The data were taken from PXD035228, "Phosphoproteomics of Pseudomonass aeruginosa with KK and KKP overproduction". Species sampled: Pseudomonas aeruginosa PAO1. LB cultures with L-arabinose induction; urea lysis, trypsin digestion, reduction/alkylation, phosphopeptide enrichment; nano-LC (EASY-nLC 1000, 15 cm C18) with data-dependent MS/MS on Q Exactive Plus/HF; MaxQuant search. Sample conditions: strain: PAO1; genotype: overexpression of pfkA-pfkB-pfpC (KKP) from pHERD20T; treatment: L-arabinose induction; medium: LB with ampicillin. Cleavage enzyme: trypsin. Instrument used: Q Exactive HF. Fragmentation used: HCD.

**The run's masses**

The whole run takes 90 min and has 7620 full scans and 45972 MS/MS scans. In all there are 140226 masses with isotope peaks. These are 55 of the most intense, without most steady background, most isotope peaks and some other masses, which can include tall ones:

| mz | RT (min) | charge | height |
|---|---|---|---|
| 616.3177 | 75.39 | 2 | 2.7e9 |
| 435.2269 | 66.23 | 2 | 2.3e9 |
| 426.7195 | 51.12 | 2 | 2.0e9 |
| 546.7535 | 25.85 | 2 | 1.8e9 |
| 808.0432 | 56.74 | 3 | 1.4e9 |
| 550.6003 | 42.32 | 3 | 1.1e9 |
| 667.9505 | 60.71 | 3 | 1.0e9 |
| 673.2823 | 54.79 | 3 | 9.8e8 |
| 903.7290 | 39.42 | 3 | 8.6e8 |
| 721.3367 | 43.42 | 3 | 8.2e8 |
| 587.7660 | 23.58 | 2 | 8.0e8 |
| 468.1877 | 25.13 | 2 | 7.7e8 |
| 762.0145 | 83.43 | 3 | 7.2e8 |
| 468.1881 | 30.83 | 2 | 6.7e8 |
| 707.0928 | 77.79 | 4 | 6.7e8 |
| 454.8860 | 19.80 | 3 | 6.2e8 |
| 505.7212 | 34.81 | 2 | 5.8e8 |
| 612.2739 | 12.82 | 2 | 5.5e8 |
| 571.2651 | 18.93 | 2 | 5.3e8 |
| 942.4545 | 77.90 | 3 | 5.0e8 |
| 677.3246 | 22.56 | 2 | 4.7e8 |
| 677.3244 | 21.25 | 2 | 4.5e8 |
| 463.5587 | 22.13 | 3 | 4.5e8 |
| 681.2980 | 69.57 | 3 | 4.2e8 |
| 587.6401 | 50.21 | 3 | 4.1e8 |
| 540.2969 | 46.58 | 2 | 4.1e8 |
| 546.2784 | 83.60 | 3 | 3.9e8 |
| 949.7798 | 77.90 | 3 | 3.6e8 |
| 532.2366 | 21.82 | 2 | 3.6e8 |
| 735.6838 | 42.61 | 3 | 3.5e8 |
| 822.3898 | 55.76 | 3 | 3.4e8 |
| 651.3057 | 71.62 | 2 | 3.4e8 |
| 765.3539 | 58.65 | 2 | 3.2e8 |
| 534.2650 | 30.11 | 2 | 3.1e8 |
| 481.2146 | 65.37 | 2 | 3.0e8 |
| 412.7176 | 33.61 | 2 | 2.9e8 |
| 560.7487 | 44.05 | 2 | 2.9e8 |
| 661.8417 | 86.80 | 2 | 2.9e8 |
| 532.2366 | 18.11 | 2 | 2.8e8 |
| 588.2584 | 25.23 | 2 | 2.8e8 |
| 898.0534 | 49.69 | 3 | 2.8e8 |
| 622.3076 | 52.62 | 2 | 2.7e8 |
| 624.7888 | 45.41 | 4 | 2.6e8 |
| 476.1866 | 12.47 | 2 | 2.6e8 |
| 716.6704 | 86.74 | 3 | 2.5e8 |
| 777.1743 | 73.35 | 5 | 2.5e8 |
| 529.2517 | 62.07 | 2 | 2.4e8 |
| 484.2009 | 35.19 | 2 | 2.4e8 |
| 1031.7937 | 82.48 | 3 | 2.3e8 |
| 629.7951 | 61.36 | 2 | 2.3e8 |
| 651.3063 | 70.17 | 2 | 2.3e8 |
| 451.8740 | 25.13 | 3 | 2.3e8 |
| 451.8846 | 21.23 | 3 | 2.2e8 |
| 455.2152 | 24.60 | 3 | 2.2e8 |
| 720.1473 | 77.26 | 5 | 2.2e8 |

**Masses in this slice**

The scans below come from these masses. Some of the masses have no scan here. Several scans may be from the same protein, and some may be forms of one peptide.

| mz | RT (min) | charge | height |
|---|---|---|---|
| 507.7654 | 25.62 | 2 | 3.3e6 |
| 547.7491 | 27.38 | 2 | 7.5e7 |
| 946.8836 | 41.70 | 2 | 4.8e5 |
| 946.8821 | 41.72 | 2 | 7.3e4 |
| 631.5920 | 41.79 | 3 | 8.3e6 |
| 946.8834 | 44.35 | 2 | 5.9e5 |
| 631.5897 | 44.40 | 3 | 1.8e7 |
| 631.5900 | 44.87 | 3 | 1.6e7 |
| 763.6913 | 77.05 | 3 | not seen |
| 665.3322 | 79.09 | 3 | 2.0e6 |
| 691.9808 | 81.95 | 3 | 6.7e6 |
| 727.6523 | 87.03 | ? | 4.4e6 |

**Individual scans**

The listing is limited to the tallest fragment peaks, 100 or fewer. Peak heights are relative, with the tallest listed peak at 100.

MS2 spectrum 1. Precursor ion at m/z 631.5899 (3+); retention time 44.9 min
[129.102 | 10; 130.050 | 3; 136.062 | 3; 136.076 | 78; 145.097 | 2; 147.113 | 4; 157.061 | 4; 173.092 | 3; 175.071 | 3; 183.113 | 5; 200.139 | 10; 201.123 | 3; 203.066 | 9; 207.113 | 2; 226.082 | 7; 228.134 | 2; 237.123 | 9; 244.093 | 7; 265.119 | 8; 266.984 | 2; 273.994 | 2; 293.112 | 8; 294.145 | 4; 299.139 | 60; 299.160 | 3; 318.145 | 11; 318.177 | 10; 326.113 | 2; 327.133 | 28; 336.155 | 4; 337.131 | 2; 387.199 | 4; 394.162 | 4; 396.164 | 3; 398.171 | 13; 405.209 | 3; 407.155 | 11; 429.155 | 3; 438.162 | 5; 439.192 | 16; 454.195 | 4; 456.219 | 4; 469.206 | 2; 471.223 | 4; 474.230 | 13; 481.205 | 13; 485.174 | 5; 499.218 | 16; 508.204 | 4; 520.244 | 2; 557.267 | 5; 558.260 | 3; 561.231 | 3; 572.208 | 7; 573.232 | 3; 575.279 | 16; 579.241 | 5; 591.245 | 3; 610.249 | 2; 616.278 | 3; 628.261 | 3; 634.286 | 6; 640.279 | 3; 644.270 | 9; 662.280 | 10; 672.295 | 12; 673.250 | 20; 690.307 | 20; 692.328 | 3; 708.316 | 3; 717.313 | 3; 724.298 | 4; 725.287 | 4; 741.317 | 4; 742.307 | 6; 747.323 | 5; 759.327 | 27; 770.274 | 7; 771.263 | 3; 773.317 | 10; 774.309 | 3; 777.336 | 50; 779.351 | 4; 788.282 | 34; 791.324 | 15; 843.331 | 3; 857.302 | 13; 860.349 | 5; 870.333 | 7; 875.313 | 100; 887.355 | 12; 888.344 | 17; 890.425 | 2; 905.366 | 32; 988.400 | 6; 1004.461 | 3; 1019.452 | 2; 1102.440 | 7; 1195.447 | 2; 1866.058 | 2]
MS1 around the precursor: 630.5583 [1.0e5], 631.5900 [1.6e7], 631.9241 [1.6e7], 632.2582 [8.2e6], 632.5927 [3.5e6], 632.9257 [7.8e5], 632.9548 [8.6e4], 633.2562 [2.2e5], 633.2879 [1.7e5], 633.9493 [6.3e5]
Peptide: YYATYENISDTSS[+79.9663]GNK [likely]; alternatively YYATYENISDTS[+79.9663]SGNK [unlikely]
Too few site-determining ions to place the modification firmly.
What each peak is (first sequence): 129.10 [y1-H2O], 136.08 [imm(Y)], 145.10 [internal AT-CO], 147.11 [y1], 173.09 [internal AT], 175.07 [internal SD-CO], 183.11 [internal IS-H2O], 200.14 [internal NI-CO], 201.12 [internal IS], 203.07 [internal SD], 226.08 [internal EN-H2O], 228.13 [internal NI], 237.12 [internal TY-CO], 244.09 [internal EN], 265.12 [internal TY], 293.11 [internal YE], 299.14 [a2], 318.15 [internal YAT-H2O], 318.18 [y3], 327.13 [b2], 336.16 [internal YAT], 337.13 [y6^2], 387.20 [y4-H3PO4], 394.16 [internal TYE], 398.17 [b3], 407.16 [internal YEN], 429.16 [y8-H2O^2], 438.16 [y8^2], 471.22 [a4], 474.23 [y5-H3PO4], 481.21 [b4-H2O], 485.17 [y4], 499.22 [b4], 508.20 [internal TYEN], 572.21 [y5], 575.28 [y6-H3PO4], 634.29 [a5], 644.27 [b5-H2O], 662.28 [b5], 673.25 [y6], 690.31 [y7-H3PO4], 770.27 [y7-H2O], 771.26 [y7-NH3], 773.32 [b6-H2O], 777.34 [y8-H3PO4], 788.28 [y7], 791.32 [b6], 857.30 [y8-H2O], 875.31 [y8], 887.36 [b7-H2O], 888.34 [b7-NH3], 890.43 [y9-H3PO4], 905.37 [b7], 988.40 [y9], 1004.46 [y10-H3PO4], 1102.44 [y10]

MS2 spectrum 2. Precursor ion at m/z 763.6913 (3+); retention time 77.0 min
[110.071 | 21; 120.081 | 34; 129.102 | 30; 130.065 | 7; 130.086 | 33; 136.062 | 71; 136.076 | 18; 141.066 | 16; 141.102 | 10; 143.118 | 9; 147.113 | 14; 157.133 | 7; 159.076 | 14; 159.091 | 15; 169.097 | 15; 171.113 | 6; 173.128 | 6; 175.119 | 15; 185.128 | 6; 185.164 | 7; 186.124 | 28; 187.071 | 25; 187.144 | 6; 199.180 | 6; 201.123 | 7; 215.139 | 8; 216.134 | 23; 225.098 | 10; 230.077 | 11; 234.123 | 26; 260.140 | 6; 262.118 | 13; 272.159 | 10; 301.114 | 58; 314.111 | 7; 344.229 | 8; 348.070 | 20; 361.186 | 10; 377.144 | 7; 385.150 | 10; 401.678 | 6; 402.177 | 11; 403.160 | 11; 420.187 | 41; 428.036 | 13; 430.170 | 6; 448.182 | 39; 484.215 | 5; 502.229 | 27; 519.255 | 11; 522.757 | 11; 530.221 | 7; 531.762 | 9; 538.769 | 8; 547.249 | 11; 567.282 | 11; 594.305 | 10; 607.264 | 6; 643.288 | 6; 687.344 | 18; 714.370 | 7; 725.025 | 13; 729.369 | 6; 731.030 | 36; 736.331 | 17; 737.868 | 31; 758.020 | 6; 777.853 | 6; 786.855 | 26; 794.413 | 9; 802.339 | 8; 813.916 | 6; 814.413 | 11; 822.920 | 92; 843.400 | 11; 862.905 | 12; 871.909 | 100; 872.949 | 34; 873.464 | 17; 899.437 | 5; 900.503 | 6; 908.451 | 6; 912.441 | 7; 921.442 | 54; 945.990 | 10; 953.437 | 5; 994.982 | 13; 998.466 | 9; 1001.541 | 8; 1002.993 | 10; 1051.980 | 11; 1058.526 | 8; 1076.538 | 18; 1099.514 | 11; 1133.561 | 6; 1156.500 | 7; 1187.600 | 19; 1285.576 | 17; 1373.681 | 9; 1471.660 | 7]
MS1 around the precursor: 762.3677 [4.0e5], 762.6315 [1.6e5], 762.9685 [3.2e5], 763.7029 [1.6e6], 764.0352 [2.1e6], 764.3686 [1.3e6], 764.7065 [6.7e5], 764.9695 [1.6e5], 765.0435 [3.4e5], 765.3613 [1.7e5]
Peptide: ADNFVGLTWGETSNNIQKS[+79.9663]K [confident]
What each peak is: 120.08 [imm(F)], 129.10 [y1-H2O], 130.09 [y1-NH3], 143.12 [internal GL-CO], 147.11 [y1], 159.08 [a2], 159.09 [imm(W)], 171.11 [internal GL], 187.07 [b2], 187.14 [internal LT-CO], 215.14 [internal LT], 216.13 [y2-H3PO4], 230.08 [internal DN], 234.12 [internal NF-CO], 262.12 [internal NF], 272.16 [internal GLT], 301.11 [b3], 314.11 [y2], 344.23 [y3-H3PO4], 361.19 [internal NFV], 377.14 [internal DNF], 420.19 [a4], 430.17 [b4-H2O], 448.18 [b4], 519.26 [a5], 530.22 [b5-NH3], 547.25 [b5], 594.31 [y11-H3PO4^2], 643.29 [y11^2], 687.34 [y12-H3PO4^2], 731.03 [precursor-H3PO4^3], 736.33 [y12^2], 737.87 [y13-H3PO4^2], 758.02 [precursor-NH3^3], 777.85 [y13-H2O^2], 786.86 [y13^2], 794.41 [y14-H3PO4^2], 822.92 [y15-H3PO4^2], 843.40 [y14^2], 862.91 [y15-H2O^2], 871.91 [y15^2], 912.44 [y16-H2O^2], 921.44 [y16^2], 945.99 [y17-H3PO4^2], 994.98 [y17^2], 998.47 [y8], 1001.54 [y9-H3PO4], 1099.51 [y9], 1187.60 [y11-H3PO4], 1285.58 [y11], 1373.68 [y12-H3PO4], 1471.66 [y12]

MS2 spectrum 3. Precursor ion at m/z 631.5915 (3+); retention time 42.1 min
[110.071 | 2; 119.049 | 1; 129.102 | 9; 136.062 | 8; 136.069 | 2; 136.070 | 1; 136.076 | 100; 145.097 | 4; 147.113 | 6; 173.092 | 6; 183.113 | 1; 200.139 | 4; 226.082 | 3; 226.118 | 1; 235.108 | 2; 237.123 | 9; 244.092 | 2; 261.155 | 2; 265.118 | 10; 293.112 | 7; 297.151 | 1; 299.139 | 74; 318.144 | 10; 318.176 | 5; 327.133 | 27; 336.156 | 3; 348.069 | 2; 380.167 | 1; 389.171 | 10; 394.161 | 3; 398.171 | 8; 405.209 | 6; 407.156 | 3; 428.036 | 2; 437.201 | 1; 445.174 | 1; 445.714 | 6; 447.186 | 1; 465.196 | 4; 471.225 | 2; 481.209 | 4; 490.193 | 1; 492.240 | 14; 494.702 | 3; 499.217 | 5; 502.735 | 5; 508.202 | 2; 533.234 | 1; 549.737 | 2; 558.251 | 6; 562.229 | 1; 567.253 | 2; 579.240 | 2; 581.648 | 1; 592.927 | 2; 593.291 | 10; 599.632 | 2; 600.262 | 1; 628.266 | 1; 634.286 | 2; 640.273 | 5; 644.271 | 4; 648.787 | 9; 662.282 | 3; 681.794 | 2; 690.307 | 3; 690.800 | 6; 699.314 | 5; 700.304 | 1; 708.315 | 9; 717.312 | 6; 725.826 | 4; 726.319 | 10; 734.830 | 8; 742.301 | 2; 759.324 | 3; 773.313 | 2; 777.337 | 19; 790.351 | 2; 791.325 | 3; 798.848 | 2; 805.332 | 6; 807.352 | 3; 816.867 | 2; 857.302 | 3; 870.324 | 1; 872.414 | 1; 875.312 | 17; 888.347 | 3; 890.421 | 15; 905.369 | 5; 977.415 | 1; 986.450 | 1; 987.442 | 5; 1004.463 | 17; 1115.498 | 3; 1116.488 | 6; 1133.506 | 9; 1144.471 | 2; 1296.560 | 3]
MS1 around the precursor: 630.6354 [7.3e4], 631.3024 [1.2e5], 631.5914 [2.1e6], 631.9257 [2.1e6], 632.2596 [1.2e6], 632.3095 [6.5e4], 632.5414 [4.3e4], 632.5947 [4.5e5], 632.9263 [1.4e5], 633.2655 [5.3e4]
Peptide: YYATYENIS[+79.9663]DTSSGNK [confident]
What each peak is: 129.10 [y1-H2O], 136.08 [imm(Y)], 145.10 [internal AT-CO], 147.11 [y1], 173.09 [internal AT], 226.08 [internal EN-H2O], 235.11 [internal YA], 237.12 [internal TY-CO], 244.09 [internal EN], 261.16 [y2], 265.12 [internal TY], 293.11 [internal YE], 297.15 [y6^2], 299.14 [a2], 318.14 [internal YAT-H2O], 318.18 [y3], 327.13 [b2], 336.16 [internal YAT], 389.17 [y8-H3PO4^2], 394.16 [internal TYE], 398.17 [b3], 405.21 [y4], 407.16 [internal YEN], 445.71 [y9-H3PO4^2], 465.20 [internal ATYE], 471.23 [a4], 481.21 [b4-H2O], 492.24 [y5], 494.70 [y9^2], 499.22 [b4], 502.74 [y10-H3PO4^2], 508.20 [internal TYEN], 567.25 [y11-H3PO4^2], 593.29 [y6], 634.29 [a5], 644.27 [b5-H2O], 648.79 [y12-H3PO4^2], 662.28 [b5], 690.31 [y7-H2O], 699.31 [y13-H3PO4^2], 708.32 [y7], 734.83 [y14-H3PO4^2], 773.31 [b6-H2O], 777.34 [y8-H3PO4], 791.33 [b6], 857.30 [y8-H2O], 875.31 [y8], 888.35 [b7-NH3], 890.42 [y9-H3PO4], 905.37 [b7], 1004.46 [y10-H3PO4], 1133.51 [y11-H3PO4], 1296.56 [y12-H3PO4]

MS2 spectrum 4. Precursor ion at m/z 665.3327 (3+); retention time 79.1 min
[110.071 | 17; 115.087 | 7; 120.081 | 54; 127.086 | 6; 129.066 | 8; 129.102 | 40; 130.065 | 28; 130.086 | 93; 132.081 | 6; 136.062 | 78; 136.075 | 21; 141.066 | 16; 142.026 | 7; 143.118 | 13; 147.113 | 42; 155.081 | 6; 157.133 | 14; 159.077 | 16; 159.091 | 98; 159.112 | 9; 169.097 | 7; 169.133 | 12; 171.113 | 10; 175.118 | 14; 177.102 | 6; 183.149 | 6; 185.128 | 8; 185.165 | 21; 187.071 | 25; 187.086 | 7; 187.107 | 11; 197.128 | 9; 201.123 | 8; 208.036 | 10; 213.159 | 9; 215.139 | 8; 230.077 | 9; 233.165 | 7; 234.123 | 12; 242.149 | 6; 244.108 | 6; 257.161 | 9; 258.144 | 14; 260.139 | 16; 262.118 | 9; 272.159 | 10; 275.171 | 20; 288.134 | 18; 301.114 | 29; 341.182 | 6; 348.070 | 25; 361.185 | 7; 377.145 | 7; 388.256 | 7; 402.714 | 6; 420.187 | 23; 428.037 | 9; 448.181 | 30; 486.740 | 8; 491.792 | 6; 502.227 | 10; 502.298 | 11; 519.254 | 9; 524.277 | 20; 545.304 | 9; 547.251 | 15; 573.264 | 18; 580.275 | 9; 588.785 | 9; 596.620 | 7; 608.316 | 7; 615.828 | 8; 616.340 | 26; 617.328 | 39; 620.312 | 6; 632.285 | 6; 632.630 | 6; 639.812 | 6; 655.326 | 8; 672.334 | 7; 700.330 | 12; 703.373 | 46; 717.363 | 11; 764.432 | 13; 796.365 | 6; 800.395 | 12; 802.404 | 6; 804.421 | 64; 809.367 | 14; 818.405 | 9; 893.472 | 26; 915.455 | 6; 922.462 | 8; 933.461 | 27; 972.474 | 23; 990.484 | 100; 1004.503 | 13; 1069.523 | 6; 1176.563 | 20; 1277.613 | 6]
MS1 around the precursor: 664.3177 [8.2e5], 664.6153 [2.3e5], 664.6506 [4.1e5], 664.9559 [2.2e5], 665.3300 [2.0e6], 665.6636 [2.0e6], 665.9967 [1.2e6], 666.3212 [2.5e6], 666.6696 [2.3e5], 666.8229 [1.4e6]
Relative to scan 2, this peptide measures about 295.08 Da lighter. Recurring here: scan 2's b2, b3, b4, b5 and y1. Shifted by that mass, divided by the ion's charge: that scan's y9 to 804.42 (y7 here), y11 to 990.48 (y9 here), y12 to 1176.56 (y10 here), y12^2 to 588.79 (y10^2 here).
Peptide: ADNFVGLTWGETSNNIQK [confident]
What each peak is: 120.08 [imm(F)], 129.10 [y1-H2O], 130.09 [y1-NH3], 143.12 [internal GL-CO], 147.11 [y1], 159.08 [a2], 159.09 [imm(W)], 171.11 [internal GL], 187.07 [b2], 197.13 [internal LT-H2O], 215.14 [internal LT], 230.08 [internal DN], 234.12 [internal NF-CO], 242.15 [internal IQ], 244.11 [internal WG], 257.16 [y2-H2O], 258.14 [y2-NH3], 260.14 [internal TW-CO], 262.12 [internal NF], 272.16 [internal GLT], 275.17 [y2], 288.13 [internal TW], 301.11 [b3], 361.19 [internal NFV], 377.15 [internal DNF], 388.26 [y3], 402.71 [y7^2], 420.19 [a4], 448.18 [b4], 486.74 [y9-H2O^2], 502.30 [y4], 519.25 [a5], 547.25 [b5], 580.28 [y10-NH3^2], 588.79 [y10^2], 616.34 [y5], 700.33 [b7-NH3], 703.37 [y6], 717.36 [b7], 800.40 [b8-H2O], 804.42 [y7], 818.41 [b8], 915.46 [y8-H2O], 933.46 [y8], 972.47 [y9-H2O], 990.48 [y9], 1176.56 [y10], 1277.61 [y11]

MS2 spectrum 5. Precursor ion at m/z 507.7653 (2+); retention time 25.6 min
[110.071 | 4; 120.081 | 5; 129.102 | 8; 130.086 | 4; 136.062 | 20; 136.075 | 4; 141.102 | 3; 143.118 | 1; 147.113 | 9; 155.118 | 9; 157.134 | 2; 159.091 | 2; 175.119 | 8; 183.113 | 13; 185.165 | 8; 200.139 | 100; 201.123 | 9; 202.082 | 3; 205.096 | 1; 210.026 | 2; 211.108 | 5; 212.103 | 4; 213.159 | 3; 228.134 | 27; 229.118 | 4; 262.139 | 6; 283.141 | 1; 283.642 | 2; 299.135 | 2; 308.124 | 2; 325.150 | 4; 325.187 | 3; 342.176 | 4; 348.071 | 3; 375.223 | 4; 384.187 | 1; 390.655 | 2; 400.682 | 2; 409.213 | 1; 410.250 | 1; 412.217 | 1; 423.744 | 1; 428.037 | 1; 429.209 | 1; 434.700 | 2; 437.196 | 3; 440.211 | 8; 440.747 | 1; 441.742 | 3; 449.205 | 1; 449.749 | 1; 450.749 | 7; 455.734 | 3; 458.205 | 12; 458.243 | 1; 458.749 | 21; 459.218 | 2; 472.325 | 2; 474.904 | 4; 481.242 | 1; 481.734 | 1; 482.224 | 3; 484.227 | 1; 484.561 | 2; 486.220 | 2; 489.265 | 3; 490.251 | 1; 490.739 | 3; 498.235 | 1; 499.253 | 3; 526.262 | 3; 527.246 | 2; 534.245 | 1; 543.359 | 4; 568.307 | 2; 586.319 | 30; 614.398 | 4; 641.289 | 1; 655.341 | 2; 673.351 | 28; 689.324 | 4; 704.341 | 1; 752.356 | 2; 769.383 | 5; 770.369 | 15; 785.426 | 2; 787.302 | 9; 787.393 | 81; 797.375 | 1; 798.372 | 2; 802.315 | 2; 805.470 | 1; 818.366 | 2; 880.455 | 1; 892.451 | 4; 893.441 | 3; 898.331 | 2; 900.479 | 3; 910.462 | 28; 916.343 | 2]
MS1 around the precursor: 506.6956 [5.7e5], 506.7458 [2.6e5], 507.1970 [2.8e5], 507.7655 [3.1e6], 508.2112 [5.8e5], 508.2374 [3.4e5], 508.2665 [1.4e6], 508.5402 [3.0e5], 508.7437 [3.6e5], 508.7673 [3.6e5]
Peptide: NLNSPNLDK [confident]
What each peak is: 129.10 [y1-H2O], 130.09 [y1-NH3], 147.11 [y1], 200.14 [a2], 201.12 [internal LD-CO], 202.08 [internal NS], 211.11 [b2-NH3], 212.10 [internal PN], 228.13 [b2], 229.12 [internal LD], 262.14 [y2], 299.14 [internal NSP], 325.15 [b3-NH3], 325.19 [internal PNL], 342.18 [b3], 375.22 [y3], 412.22 [internal LNSP], 429.21 [b4], 440.21 [internal PNLD], 489.27 [y4], 499.25 [precursor-NH3^2], 526.26 [b5], 568.31 [y5-H2O], 586.32 [y5], 655.34 [y6-H2O], 673.35 [y6], 769.38 [y7-H2O], 770.37 [y7-NH3], 787.39 [y7], 900.48 [y8]

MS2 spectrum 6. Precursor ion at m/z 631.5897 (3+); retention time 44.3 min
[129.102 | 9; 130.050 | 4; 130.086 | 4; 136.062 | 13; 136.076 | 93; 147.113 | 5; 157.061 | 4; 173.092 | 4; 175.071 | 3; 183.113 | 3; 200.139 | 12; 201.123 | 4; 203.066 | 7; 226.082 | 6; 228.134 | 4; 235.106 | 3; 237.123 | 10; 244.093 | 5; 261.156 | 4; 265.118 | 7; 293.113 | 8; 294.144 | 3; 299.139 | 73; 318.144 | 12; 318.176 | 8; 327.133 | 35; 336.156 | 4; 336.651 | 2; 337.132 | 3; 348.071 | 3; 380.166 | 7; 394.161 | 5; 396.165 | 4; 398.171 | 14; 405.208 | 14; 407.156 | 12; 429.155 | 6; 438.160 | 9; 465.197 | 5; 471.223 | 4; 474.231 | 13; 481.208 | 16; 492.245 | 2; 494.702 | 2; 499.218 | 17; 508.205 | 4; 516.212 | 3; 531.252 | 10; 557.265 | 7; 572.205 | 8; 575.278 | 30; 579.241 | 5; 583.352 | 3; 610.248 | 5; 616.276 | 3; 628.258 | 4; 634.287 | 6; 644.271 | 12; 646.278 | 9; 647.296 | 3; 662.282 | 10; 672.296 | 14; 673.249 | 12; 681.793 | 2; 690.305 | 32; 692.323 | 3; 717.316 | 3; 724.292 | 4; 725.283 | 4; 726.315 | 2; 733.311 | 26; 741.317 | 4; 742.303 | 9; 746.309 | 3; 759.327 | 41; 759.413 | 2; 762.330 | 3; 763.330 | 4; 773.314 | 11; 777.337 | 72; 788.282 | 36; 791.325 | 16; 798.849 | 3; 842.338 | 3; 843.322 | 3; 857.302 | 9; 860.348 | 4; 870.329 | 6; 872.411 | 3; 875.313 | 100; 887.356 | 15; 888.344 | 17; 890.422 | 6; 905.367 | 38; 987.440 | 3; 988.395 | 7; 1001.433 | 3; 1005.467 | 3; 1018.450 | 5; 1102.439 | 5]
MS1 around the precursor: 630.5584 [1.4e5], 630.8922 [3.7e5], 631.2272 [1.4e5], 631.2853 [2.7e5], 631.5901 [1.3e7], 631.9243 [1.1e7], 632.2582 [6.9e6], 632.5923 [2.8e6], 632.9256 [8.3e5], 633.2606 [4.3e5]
Same precursor as scan 3, but 2 min later. A modification may sit on another residue here, which would move the fragments between the two sites. The peaks in common include scan 3's b6, b7, y1, y2, y3, y4, y8 and y9^2.
Peptide: YYATYENISDTS[+79.9663]SGNK [probable]
What each peak is: 129.10 [y1-H2O], 130.09 [y1-NH3], 136.08 [imm(Y)], 147.11 [y1], 173.09 [internal AT], 175.07 [internal SD-CO], 183.11 [internal IS-H2O], 200.14 [internal NI-CO], 201.12 [internal IS], 203.07 [internal SD], 226.08 [internal EN-H2O], 228.13 [internal NI], 235.11 [internal YA], 237.12 [internal TY-CO], 244.09 [internal EN], 261.16 [y2], 265.12 [internal TY], 293.11 [internal YE], 299.14 [a2], 318.14 [internal YAT-H2O], 318.18 [y3], 327.13 [b2], 336.16 [internal YAT], 337.13 [y6^2], 394.16 [internal TYE], 398.17 [b3], 405.21 [y4], 407.16 [internal YEN], 429.16 [y8-H2O^2], 438.16 [y8^2], 465.20 [internal ATYE], 471.22 [a4], 474.23 [y5-H3PO4], 481.21 [b4-H2O], 494.70 [y9^2], 499.22 [b4], 508.21 [internal TYEN], 572.21 [y5], 575.28 [y6-H3PO4], 634.29 [a5], 644.27 [b5-H2O], 662.28 [b5], 673.25 [y6], 690.31 [y7-H3PO4], 763.33 [a6], 773.31 [b6-H2O], 777.34 [y8-H3PO4], 788.28 [y7], 791.33 [b6], 857.30 [y8-H2O], 875.31 [y8], 887.36 [b7-H2O], 888.34 [b7-NH3], 890.42 [y9-H3PO4], 905.37 [b7], 988.40 [y9], 1018.45 [b8], 1102.44 [y10]

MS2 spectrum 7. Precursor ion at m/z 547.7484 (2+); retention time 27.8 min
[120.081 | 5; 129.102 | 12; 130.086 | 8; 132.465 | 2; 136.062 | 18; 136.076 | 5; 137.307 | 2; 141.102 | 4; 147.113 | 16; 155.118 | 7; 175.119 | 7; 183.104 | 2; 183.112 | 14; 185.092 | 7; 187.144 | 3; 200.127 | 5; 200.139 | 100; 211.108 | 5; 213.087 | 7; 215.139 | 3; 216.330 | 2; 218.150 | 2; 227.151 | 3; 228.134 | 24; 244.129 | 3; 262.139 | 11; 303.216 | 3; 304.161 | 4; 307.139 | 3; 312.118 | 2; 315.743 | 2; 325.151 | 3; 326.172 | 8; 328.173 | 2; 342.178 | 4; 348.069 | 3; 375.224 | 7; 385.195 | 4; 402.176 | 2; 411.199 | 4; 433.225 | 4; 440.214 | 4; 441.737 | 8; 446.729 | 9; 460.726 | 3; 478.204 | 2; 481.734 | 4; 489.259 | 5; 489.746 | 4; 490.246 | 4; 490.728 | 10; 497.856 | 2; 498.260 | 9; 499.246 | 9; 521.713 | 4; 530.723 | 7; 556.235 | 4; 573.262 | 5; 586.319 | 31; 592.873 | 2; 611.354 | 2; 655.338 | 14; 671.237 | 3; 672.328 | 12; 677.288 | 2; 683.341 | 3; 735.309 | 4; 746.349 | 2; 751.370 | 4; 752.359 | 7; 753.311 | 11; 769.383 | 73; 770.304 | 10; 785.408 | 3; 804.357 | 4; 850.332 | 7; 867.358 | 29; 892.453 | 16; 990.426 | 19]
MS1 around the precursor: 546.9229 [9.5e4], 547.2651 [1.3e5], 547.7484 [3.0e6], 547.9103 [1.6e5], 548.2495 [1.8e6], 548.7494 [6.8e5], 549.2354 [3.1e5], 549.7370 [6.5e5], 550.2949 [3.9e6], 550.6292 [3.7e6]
Against scan 5, this peptide measures about 79.97 Da heavier. Recurring here: that scan's b2, b3, y1, y2, y3, y4 and y5. Shifted by that mass: scan 5's y6 to 753.31, y7 to 867.36.
Peptide: NLNS[+79.9663]PNLDK [confident]
What each peak is: 129.10 [y1-H2O], 130.09 [y1-NH3], 147.11 [y1], 200.14 [a2], 211.11 [b2-NH3], 228.13 [b2], 244.13 [y2-H2O], 262.14 [y2], 325.15 [b3-NH3], 328.17 [y6-H3PO4^2], 342.18 [b3], 375.22 [y3], 385.20 [y7-H3PO4^2], 411.20 [b4-H3PO4], 440.21 [internal PNLD], 441.74 [y8-H3PO4^2], 489.26 [y4], 490.73 [y8^2], 586.32 [y5], 655.34 [y6-H3PO4], 735.31 [y6-H2O], 753.31 [y6], 769.38 [y7-H3PO4], 850.33 [y7-NH3], 867.36 [y7]

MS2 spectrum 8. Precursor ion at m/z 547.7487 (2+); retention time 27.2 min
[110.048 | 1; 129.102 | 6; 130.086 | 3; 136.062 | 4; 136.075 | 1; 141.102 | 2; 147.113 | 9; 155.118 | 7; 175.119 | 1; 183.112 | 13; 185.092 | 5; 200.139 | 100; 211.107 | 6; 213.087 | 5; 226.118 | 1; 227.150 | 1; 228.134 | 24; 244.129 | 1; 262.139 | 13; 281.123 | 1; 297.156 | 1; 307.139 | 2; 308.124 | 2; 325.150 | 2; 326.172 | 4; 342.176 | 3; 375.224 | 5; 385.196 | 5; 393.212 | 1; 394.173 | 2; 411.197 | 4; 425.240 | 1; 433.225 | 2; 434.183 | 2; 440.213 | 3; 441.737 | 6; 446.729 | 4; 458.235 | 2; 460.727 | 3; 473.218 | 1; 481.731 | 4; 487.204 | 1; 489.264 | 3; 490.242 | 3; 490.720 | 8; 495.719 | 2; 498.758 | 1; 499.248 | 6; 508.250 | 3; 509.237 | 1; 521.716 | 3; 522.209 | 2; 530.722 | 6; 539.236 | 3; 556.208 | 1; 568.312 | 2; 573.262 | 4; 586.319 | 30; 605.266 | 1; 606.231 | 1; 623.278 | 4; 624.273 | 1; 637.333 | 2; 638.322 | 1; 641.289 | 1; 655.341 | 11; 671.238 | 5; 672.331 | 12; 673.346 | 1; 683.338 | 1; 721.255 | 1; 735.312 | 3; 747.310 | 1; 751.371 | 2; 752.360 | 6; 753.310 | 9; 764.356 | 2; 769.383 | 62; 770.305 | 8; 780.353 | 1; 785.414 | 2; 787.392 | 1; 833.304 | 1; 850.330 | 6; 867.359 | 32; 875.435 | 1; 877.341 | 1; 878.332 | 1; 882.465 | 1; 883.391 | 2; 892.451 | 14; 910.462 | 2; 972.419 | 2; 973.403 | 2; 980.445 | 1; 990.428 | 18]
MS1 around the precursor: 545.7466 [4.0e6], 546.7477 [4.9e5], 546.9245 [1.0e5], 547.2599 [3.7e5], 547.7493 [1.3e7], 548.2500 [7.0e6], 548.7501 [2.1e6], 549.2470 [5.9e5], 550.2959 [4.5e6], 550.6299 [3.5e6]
The same precursor as scan 7. The peaks in common include that scan's y1, y2, y3, y4, y5, y6, y7 and y8^2.
Peptide: NLNS[+79.9663]PNLDK [confident]
What each peak is: 129.10 [y1-H2O], 130.09 [y1-NH3], 147.11 [y1], 200.14 [a2], 211.11 [b2-NH3], 228.13 [b2], 244.13 [y2-H2O], 262.14 [y2], 325.15 [b3-NH3], 342.18 [b3], 375.22 [y3], 385.20 [y7-H3PO4^2], 411.20 [b4-H3PO4], 434.18 [y7^2], 440.21 [internal PNLD], 441.74 [y8-H3PO4^2], 489.26 [y4], 490.72 [y8^2], 498.76 [precursor-H3PO4^2], 508.25 [b5-H3PO4], 539.24 [precursor-NH3^2], 568.31 [y5-H2O], 586.32 [y5], 606.23 [b5], 655.34 [y6-H3PO4], 735.31 [y6-H2O], 753.31 [y6], 769.38 [y7-H3PO4], 850.33 [y7-NH3], 867.36 [y7], 882.47 [y8-H3PO4], 980.45 [y8]

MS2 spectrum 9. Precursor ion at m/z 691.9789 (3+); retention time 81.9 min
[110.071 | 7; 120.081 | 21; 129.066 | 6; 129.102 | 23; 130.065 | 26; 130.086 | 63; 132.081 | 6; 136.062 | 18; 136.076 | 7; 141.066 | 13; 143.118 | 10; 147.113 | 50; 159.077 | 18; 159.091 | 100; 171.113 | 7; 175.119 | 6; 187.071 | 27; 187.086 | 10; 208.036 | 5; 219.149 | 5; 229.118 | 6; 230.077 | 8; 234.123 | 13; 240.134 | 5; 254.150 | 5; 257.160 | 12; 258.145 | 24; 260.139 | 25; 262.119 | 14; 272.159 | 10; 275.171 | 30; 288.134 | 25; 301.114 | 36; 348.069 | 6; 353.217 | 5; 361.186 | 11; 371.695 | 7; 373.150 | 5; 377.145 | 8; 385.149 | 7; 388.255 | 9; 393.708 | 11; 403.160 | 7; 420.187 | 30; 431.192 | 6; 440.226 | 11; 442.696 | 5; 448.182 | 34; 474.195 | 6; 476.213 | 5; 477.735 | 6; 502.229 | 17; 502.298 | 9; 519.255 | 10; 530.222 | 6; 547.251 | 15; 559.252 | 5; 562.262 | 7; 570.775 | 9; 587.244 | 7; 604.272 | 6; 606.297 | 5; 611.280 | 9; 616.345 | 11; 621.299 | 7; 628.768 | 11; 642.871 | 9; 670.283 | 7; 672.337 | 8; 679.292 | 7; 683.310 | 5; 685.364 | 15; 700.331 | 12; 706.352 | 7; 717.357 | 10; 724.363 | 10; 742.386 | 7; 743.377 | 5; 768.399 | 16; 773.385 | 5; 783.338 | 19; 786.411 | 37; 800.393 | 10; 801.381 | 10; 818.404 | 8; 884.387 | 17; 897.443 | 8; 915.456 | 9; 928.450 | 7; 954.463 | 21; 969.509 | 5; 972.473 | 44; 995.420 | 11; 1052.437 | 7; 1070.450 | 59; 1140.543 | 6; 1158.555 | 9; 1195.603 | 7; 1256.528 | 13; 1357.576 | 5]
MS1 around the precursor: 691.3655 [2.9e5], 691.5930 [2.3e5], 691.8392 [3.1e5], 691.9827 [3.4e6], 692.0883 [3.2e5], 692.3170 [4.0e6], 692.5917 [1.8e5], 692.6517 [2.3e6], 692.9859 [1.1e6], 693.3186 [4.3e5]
Against scan 4, this peptide measures about 79.94 Da heavier. The peaks in common include that scan's b5, b7, b8, y1, y2, y3, y4 and y5. Moved by the same mass, divided by the ion's charge: that scan's y10 to 1256.53, y10^2 to 628.77, y11 to 1357.58.
Peptide: ADNFVGLTWGETS[+79.9663]NNIQK [confident]
What each peak is: 120.08 [imm(F)], 129.10 [y1-H2O], 130.09 [y1-NH3], 143.12 [internal GL-CO], 147.11 [y1], 159.08 [a2], 159.09 [imm(W)], 171.11 [internal GL], 187.07 [b2], 230.08 [internal DN], 234.12 [internal NF-CO], 254.15 [internal GLT-H2O], 257.16 [y2-H2O], 258.15 [y2-NH3], 260.14 [internal TW-CO], 262.12 [internal NF], 272.16 [internal GLT], 275.17 [y2], 288.13 [internal TW], 301.11 [b3], 361.19 [internal NFV], 373.15 [internal WGE], 377.15 [internal DNF], 388.26 [y3], 393.71 [y7-H3PO4^2], 420.19 [a4], 442.70 [y7^2], 448.18 [b4], 474.20 [internal TWGE], 476.21 [internal DNFV], 502.30 [y4], 519.26 [a5], 530.22 [b5-NH3], 547.25 [b5], 587.24 [b6-NH3], 604.27 [b6], 616.35 [y5], 628.77 [y10^2], 670.28 [y11-H2O^2], 679.29 [y11^2], 685.36 [y6-H3PO4], 700.33 [b7-NH3], 717.36 [b7], 783.34 [y6], 786.41 [y7-H3PO4], 800.39 [b8-H2O], 801.38 [b8-NH3], 818.40 [b8], 884.39 [y7], 915.46 [y8-H3PO4], 972.47 [y9-H3PO4], 995.42 [y8-H2O], 1052.44 [y9-H2O], 1070.45 [y9], 1158.56 [y10-H3PO4], 1256.53 [y10], 1357.58 [y11]

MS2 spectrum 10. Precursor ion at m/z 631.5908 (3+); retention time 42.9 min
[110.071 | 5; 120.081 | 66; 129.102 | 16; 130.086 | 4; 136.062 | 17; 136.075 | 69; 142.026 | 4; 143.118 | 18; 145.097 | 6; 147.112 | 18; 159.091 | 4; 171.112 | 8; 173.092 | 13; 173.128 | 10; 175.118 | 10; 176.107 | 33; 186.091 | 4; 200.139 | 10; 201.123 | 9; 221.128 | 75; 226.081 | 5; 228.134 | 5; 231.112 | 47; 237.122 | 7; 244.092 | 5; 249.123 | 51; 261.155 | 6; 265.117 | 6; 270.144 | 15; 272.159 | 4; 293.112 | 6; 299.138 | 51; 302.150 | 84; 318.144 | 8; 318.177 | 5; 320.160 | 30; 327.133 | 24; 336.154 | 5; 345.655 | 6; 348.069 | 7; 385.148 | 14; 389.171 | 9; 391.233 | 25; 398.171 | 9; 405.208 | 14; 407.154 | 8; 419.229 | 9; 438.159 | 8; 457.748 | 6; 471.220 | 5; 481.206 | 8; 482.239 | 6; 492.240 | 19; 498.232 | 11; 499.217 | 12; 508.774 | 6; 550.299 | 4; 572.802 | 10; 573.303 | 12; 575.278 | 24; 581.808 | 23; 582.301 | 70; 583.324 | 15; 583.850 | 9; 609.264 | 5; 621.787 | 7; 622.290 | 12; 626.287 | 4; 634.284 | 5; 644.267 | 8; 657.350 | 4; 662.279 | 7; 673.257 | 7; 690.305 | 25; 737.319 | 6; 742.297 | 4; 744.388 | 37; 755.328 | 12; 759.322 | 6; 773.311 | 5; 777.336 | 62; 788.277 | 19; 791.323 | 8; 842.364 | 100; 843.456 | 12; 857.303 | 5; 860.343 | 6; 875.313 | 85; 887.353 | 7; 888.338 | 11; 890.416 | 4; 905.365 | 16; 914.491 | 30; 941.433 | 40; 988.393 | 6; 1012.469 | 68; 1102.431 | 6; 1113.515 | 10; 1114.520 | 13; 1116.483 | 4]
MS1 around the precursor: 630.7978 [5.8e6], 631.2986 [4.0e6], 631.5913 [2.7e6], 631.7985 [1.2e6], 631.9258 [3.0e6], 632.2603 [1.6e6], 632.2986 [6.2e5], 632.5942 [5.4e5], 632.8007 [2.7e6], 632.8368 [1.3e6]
The same precursor as scan 3. A modification may sit on another residue here, which would move the fragments between the two sites. The peaks in common include scan 3's b6, b7, y1, y2, y3, y4, y5 and y8.
Peptide: YYATYENISDT[+79.9663]SSGNK [probable]
What each peak is: 129.10 [y1-H2O], 130.09 [y1-NH3], 136.08 [imm(Y)], 147.11 [y1], 261.16 [y2], 299.14 [a2], 318.14 [internal YAT-H2O], 318.18 [y3], 327.13 [b2], 336.15 [internal YAT], 345.66 [y7-H3PO4^2], 389.17 [y8-H3PO4^2], 398.17 [b3], 405.21 [y4], 407.15 [internal YEN], 438.16 [y8^2], 471.22 [a4], 481.21 [b4-H2O], 492.24 [y5], 499.22 [b4], 575.28 [y6-H3PO4], 634.28 [a5], 644.27 [b5-H2O], 662.28 [b5], 673.26 [y6], 690.31 [y7-H3PO4], 773.31 [b6-H2O], 777.34 [y8-H3PO4], 788.28 [y7], 791.32 [b6], 857.30 [y8-H2O], 875.31 [y8], 887.35 [b7-H2O], 888.34 [b7-NH3], 890.42 [y9-H3PO4], 905.37 [b7], 988.39 [y9], 1102.43 [y10]

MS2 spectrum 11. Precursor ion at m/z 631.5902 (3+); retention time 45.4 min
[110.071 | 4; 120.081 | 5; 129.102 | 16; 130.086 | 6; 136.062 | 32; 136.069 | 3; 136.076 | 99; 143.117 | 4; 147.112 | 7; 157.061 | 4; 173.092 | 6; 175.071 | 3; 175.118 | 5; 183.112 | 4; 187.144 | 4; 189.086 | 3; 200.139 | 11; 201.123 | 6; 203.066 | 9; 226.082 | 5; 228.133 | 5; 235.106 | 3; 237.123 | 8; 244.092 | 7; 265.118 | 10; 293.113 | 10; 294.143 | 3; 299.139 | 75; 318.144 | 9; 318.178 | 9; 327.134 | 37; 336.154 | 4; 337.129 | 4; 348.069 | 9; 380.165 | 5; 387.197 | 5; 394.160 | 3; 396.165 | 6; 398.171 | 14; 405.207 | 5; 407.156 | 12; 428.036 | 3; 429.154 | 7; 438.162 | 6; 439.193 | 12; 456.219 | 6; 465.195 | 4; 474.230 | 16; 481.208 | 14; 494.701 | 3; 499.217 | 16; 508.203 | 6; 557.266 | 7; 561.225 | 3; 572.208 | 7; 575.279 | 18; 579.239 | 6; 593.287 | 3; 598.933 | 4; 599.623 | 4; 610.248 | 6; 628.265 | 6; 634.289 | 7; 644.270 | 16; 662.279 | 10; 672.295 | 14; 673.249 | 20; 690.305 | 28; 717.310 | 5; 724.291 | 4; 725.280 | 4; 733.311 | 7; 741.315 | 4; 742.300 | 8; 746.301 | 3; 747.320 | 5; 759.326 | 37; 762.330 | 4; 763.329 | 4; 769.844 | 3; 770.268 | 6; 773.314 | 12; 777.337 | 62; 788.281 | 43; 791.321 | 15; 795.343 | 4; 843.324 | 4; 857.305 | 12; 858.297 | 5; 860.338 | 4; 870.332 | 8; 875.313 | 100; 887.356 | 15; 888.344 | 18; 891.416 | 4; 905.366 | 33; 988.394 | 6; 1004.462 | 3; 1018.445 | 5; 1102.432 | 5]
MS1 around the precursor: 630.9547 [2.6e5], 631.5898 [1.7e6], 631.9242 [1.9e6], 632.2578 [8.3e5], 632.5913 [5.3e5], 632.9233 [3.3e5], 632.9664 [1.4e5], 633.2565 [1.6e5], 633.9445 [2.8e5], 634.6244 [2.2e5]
Same precursor as scan 6. Shared peaks include that scan's y6, y6^2, y7, y8, y8^2, y9, y9^2 and y10.
Peptide: YYATYENISDTS[+79.9663]SGNK [likely]; alternatively YYATYENISDTSS[+79.9663]GNK [unlikely]
Too few site-determining ions to place the modification firmly.
What each peak is (first sequence): 129.10 [y1-H2O], 130.09 [y1-NH3], 136.08 [imm(Y)], 147.11 [y1], 173.09 [internal AT], 175.07 [internal SD-CO], 183.11 [internal IS-H2O], 200.14 [internal NI-CO], 201.12 [internal IS], 203.07 [internal SD], 226.08 [internal EN-H2O], 228.13 [internal NI], 235.11 [internal YA], 237.12 [internal TY-CO], 244.09 [internal EN], 265.12 [internal TY], 293.11 [internal YE], 299.14 [a2], 318.14 [internal YAT-H2O], 318.18 [y3], 327.13 [b2], 336.15 [internal YAT], 337.13 [y6^2], 387.20 [y4-H2O], 394.16 [internal TYE], 398.17 [b3], 405.21 [y4], 407.16 [internal YEN], 429.15 [y8-H2O^2], 438.16 [y8^2], 465.20 [internal ATYE], 474.23 [y5-H3PO4], 481.21 [b4-H2O], 494.70 [y9^2], 499.22 [b4], 508.20 [internal TYEN], 572.21 [y5], 575.28 [y6-H3PO4], 598.93 [precursor-H3PO4^3], 634.29 [a5], 644.27 [b5-H2O], 662.28 [b5], 673.25 [y6], 690.31 [y7-H3PO4], 763.33 [a6], 770.27 [y7-H2O], 773.31 [b6-H2O], 777.34 [y8-H3PO4], 788.28 [y7], 791.32 [b6], 857.31 [y8-H2O], 875.31 [y8], 887.36 [b7-H2O], 888.34 [b7-NH3], 905.37 [b7], 988.39 [y9], 1004.46 [y10-H3PO4], 1018.45 [b8], 1102.43 [y10]

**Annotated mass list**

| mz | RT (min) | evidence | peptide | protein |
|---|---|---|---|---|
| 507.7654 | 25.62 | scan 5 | NLNSPNLDK | oprH |
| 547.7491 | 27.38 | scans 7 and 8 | NLNS[+79.9663]PNLDK | oprH |
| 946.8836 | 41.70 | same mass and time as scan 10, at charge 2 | YYATYENISDT[+79.9663]SSGNK | oprH |
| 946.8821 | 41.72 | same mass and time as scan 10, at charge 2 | YYATYENISDT[+79.9663]SSGNK | oprH |
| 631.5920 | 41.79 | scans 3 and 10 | YYATYENIS[+79.9663]DTSSGNK | oprH |
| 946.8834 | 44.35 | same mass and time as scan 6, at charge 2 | YYATYENISDTS[+79.9663]SGNK | oprH |
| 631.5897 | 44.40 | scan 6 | YYATYENISDTS[+79.9663]SGNK | oprH |
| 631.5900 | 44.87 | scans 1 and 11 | YYATYENISDTS[+79.9663]SGNK (site uncertain) | oprH |
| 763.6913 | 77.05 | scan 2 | ADNFVGLTWGETSNNIQKS[+79.9663]K | oprH |
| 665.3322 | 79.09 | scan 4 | ADNFVGLTWGETSNNIQK | oprH |
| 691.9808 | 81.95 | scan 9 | ADNFVGLTWGETS[+79.9663]NNIQK | oprH |
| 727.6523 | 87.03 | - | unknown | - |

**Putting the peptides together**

- Scans 1, 2, 3, 4, 5, 6, 7, 8, 9, 10 and 11: 4 peptides of PhoP/Q and low Mg2+ inducible outer membrane protein H1 (oprH, G3XD11). These scans cover residues 23-42, 47-55 and 76-91 of its 200 residues.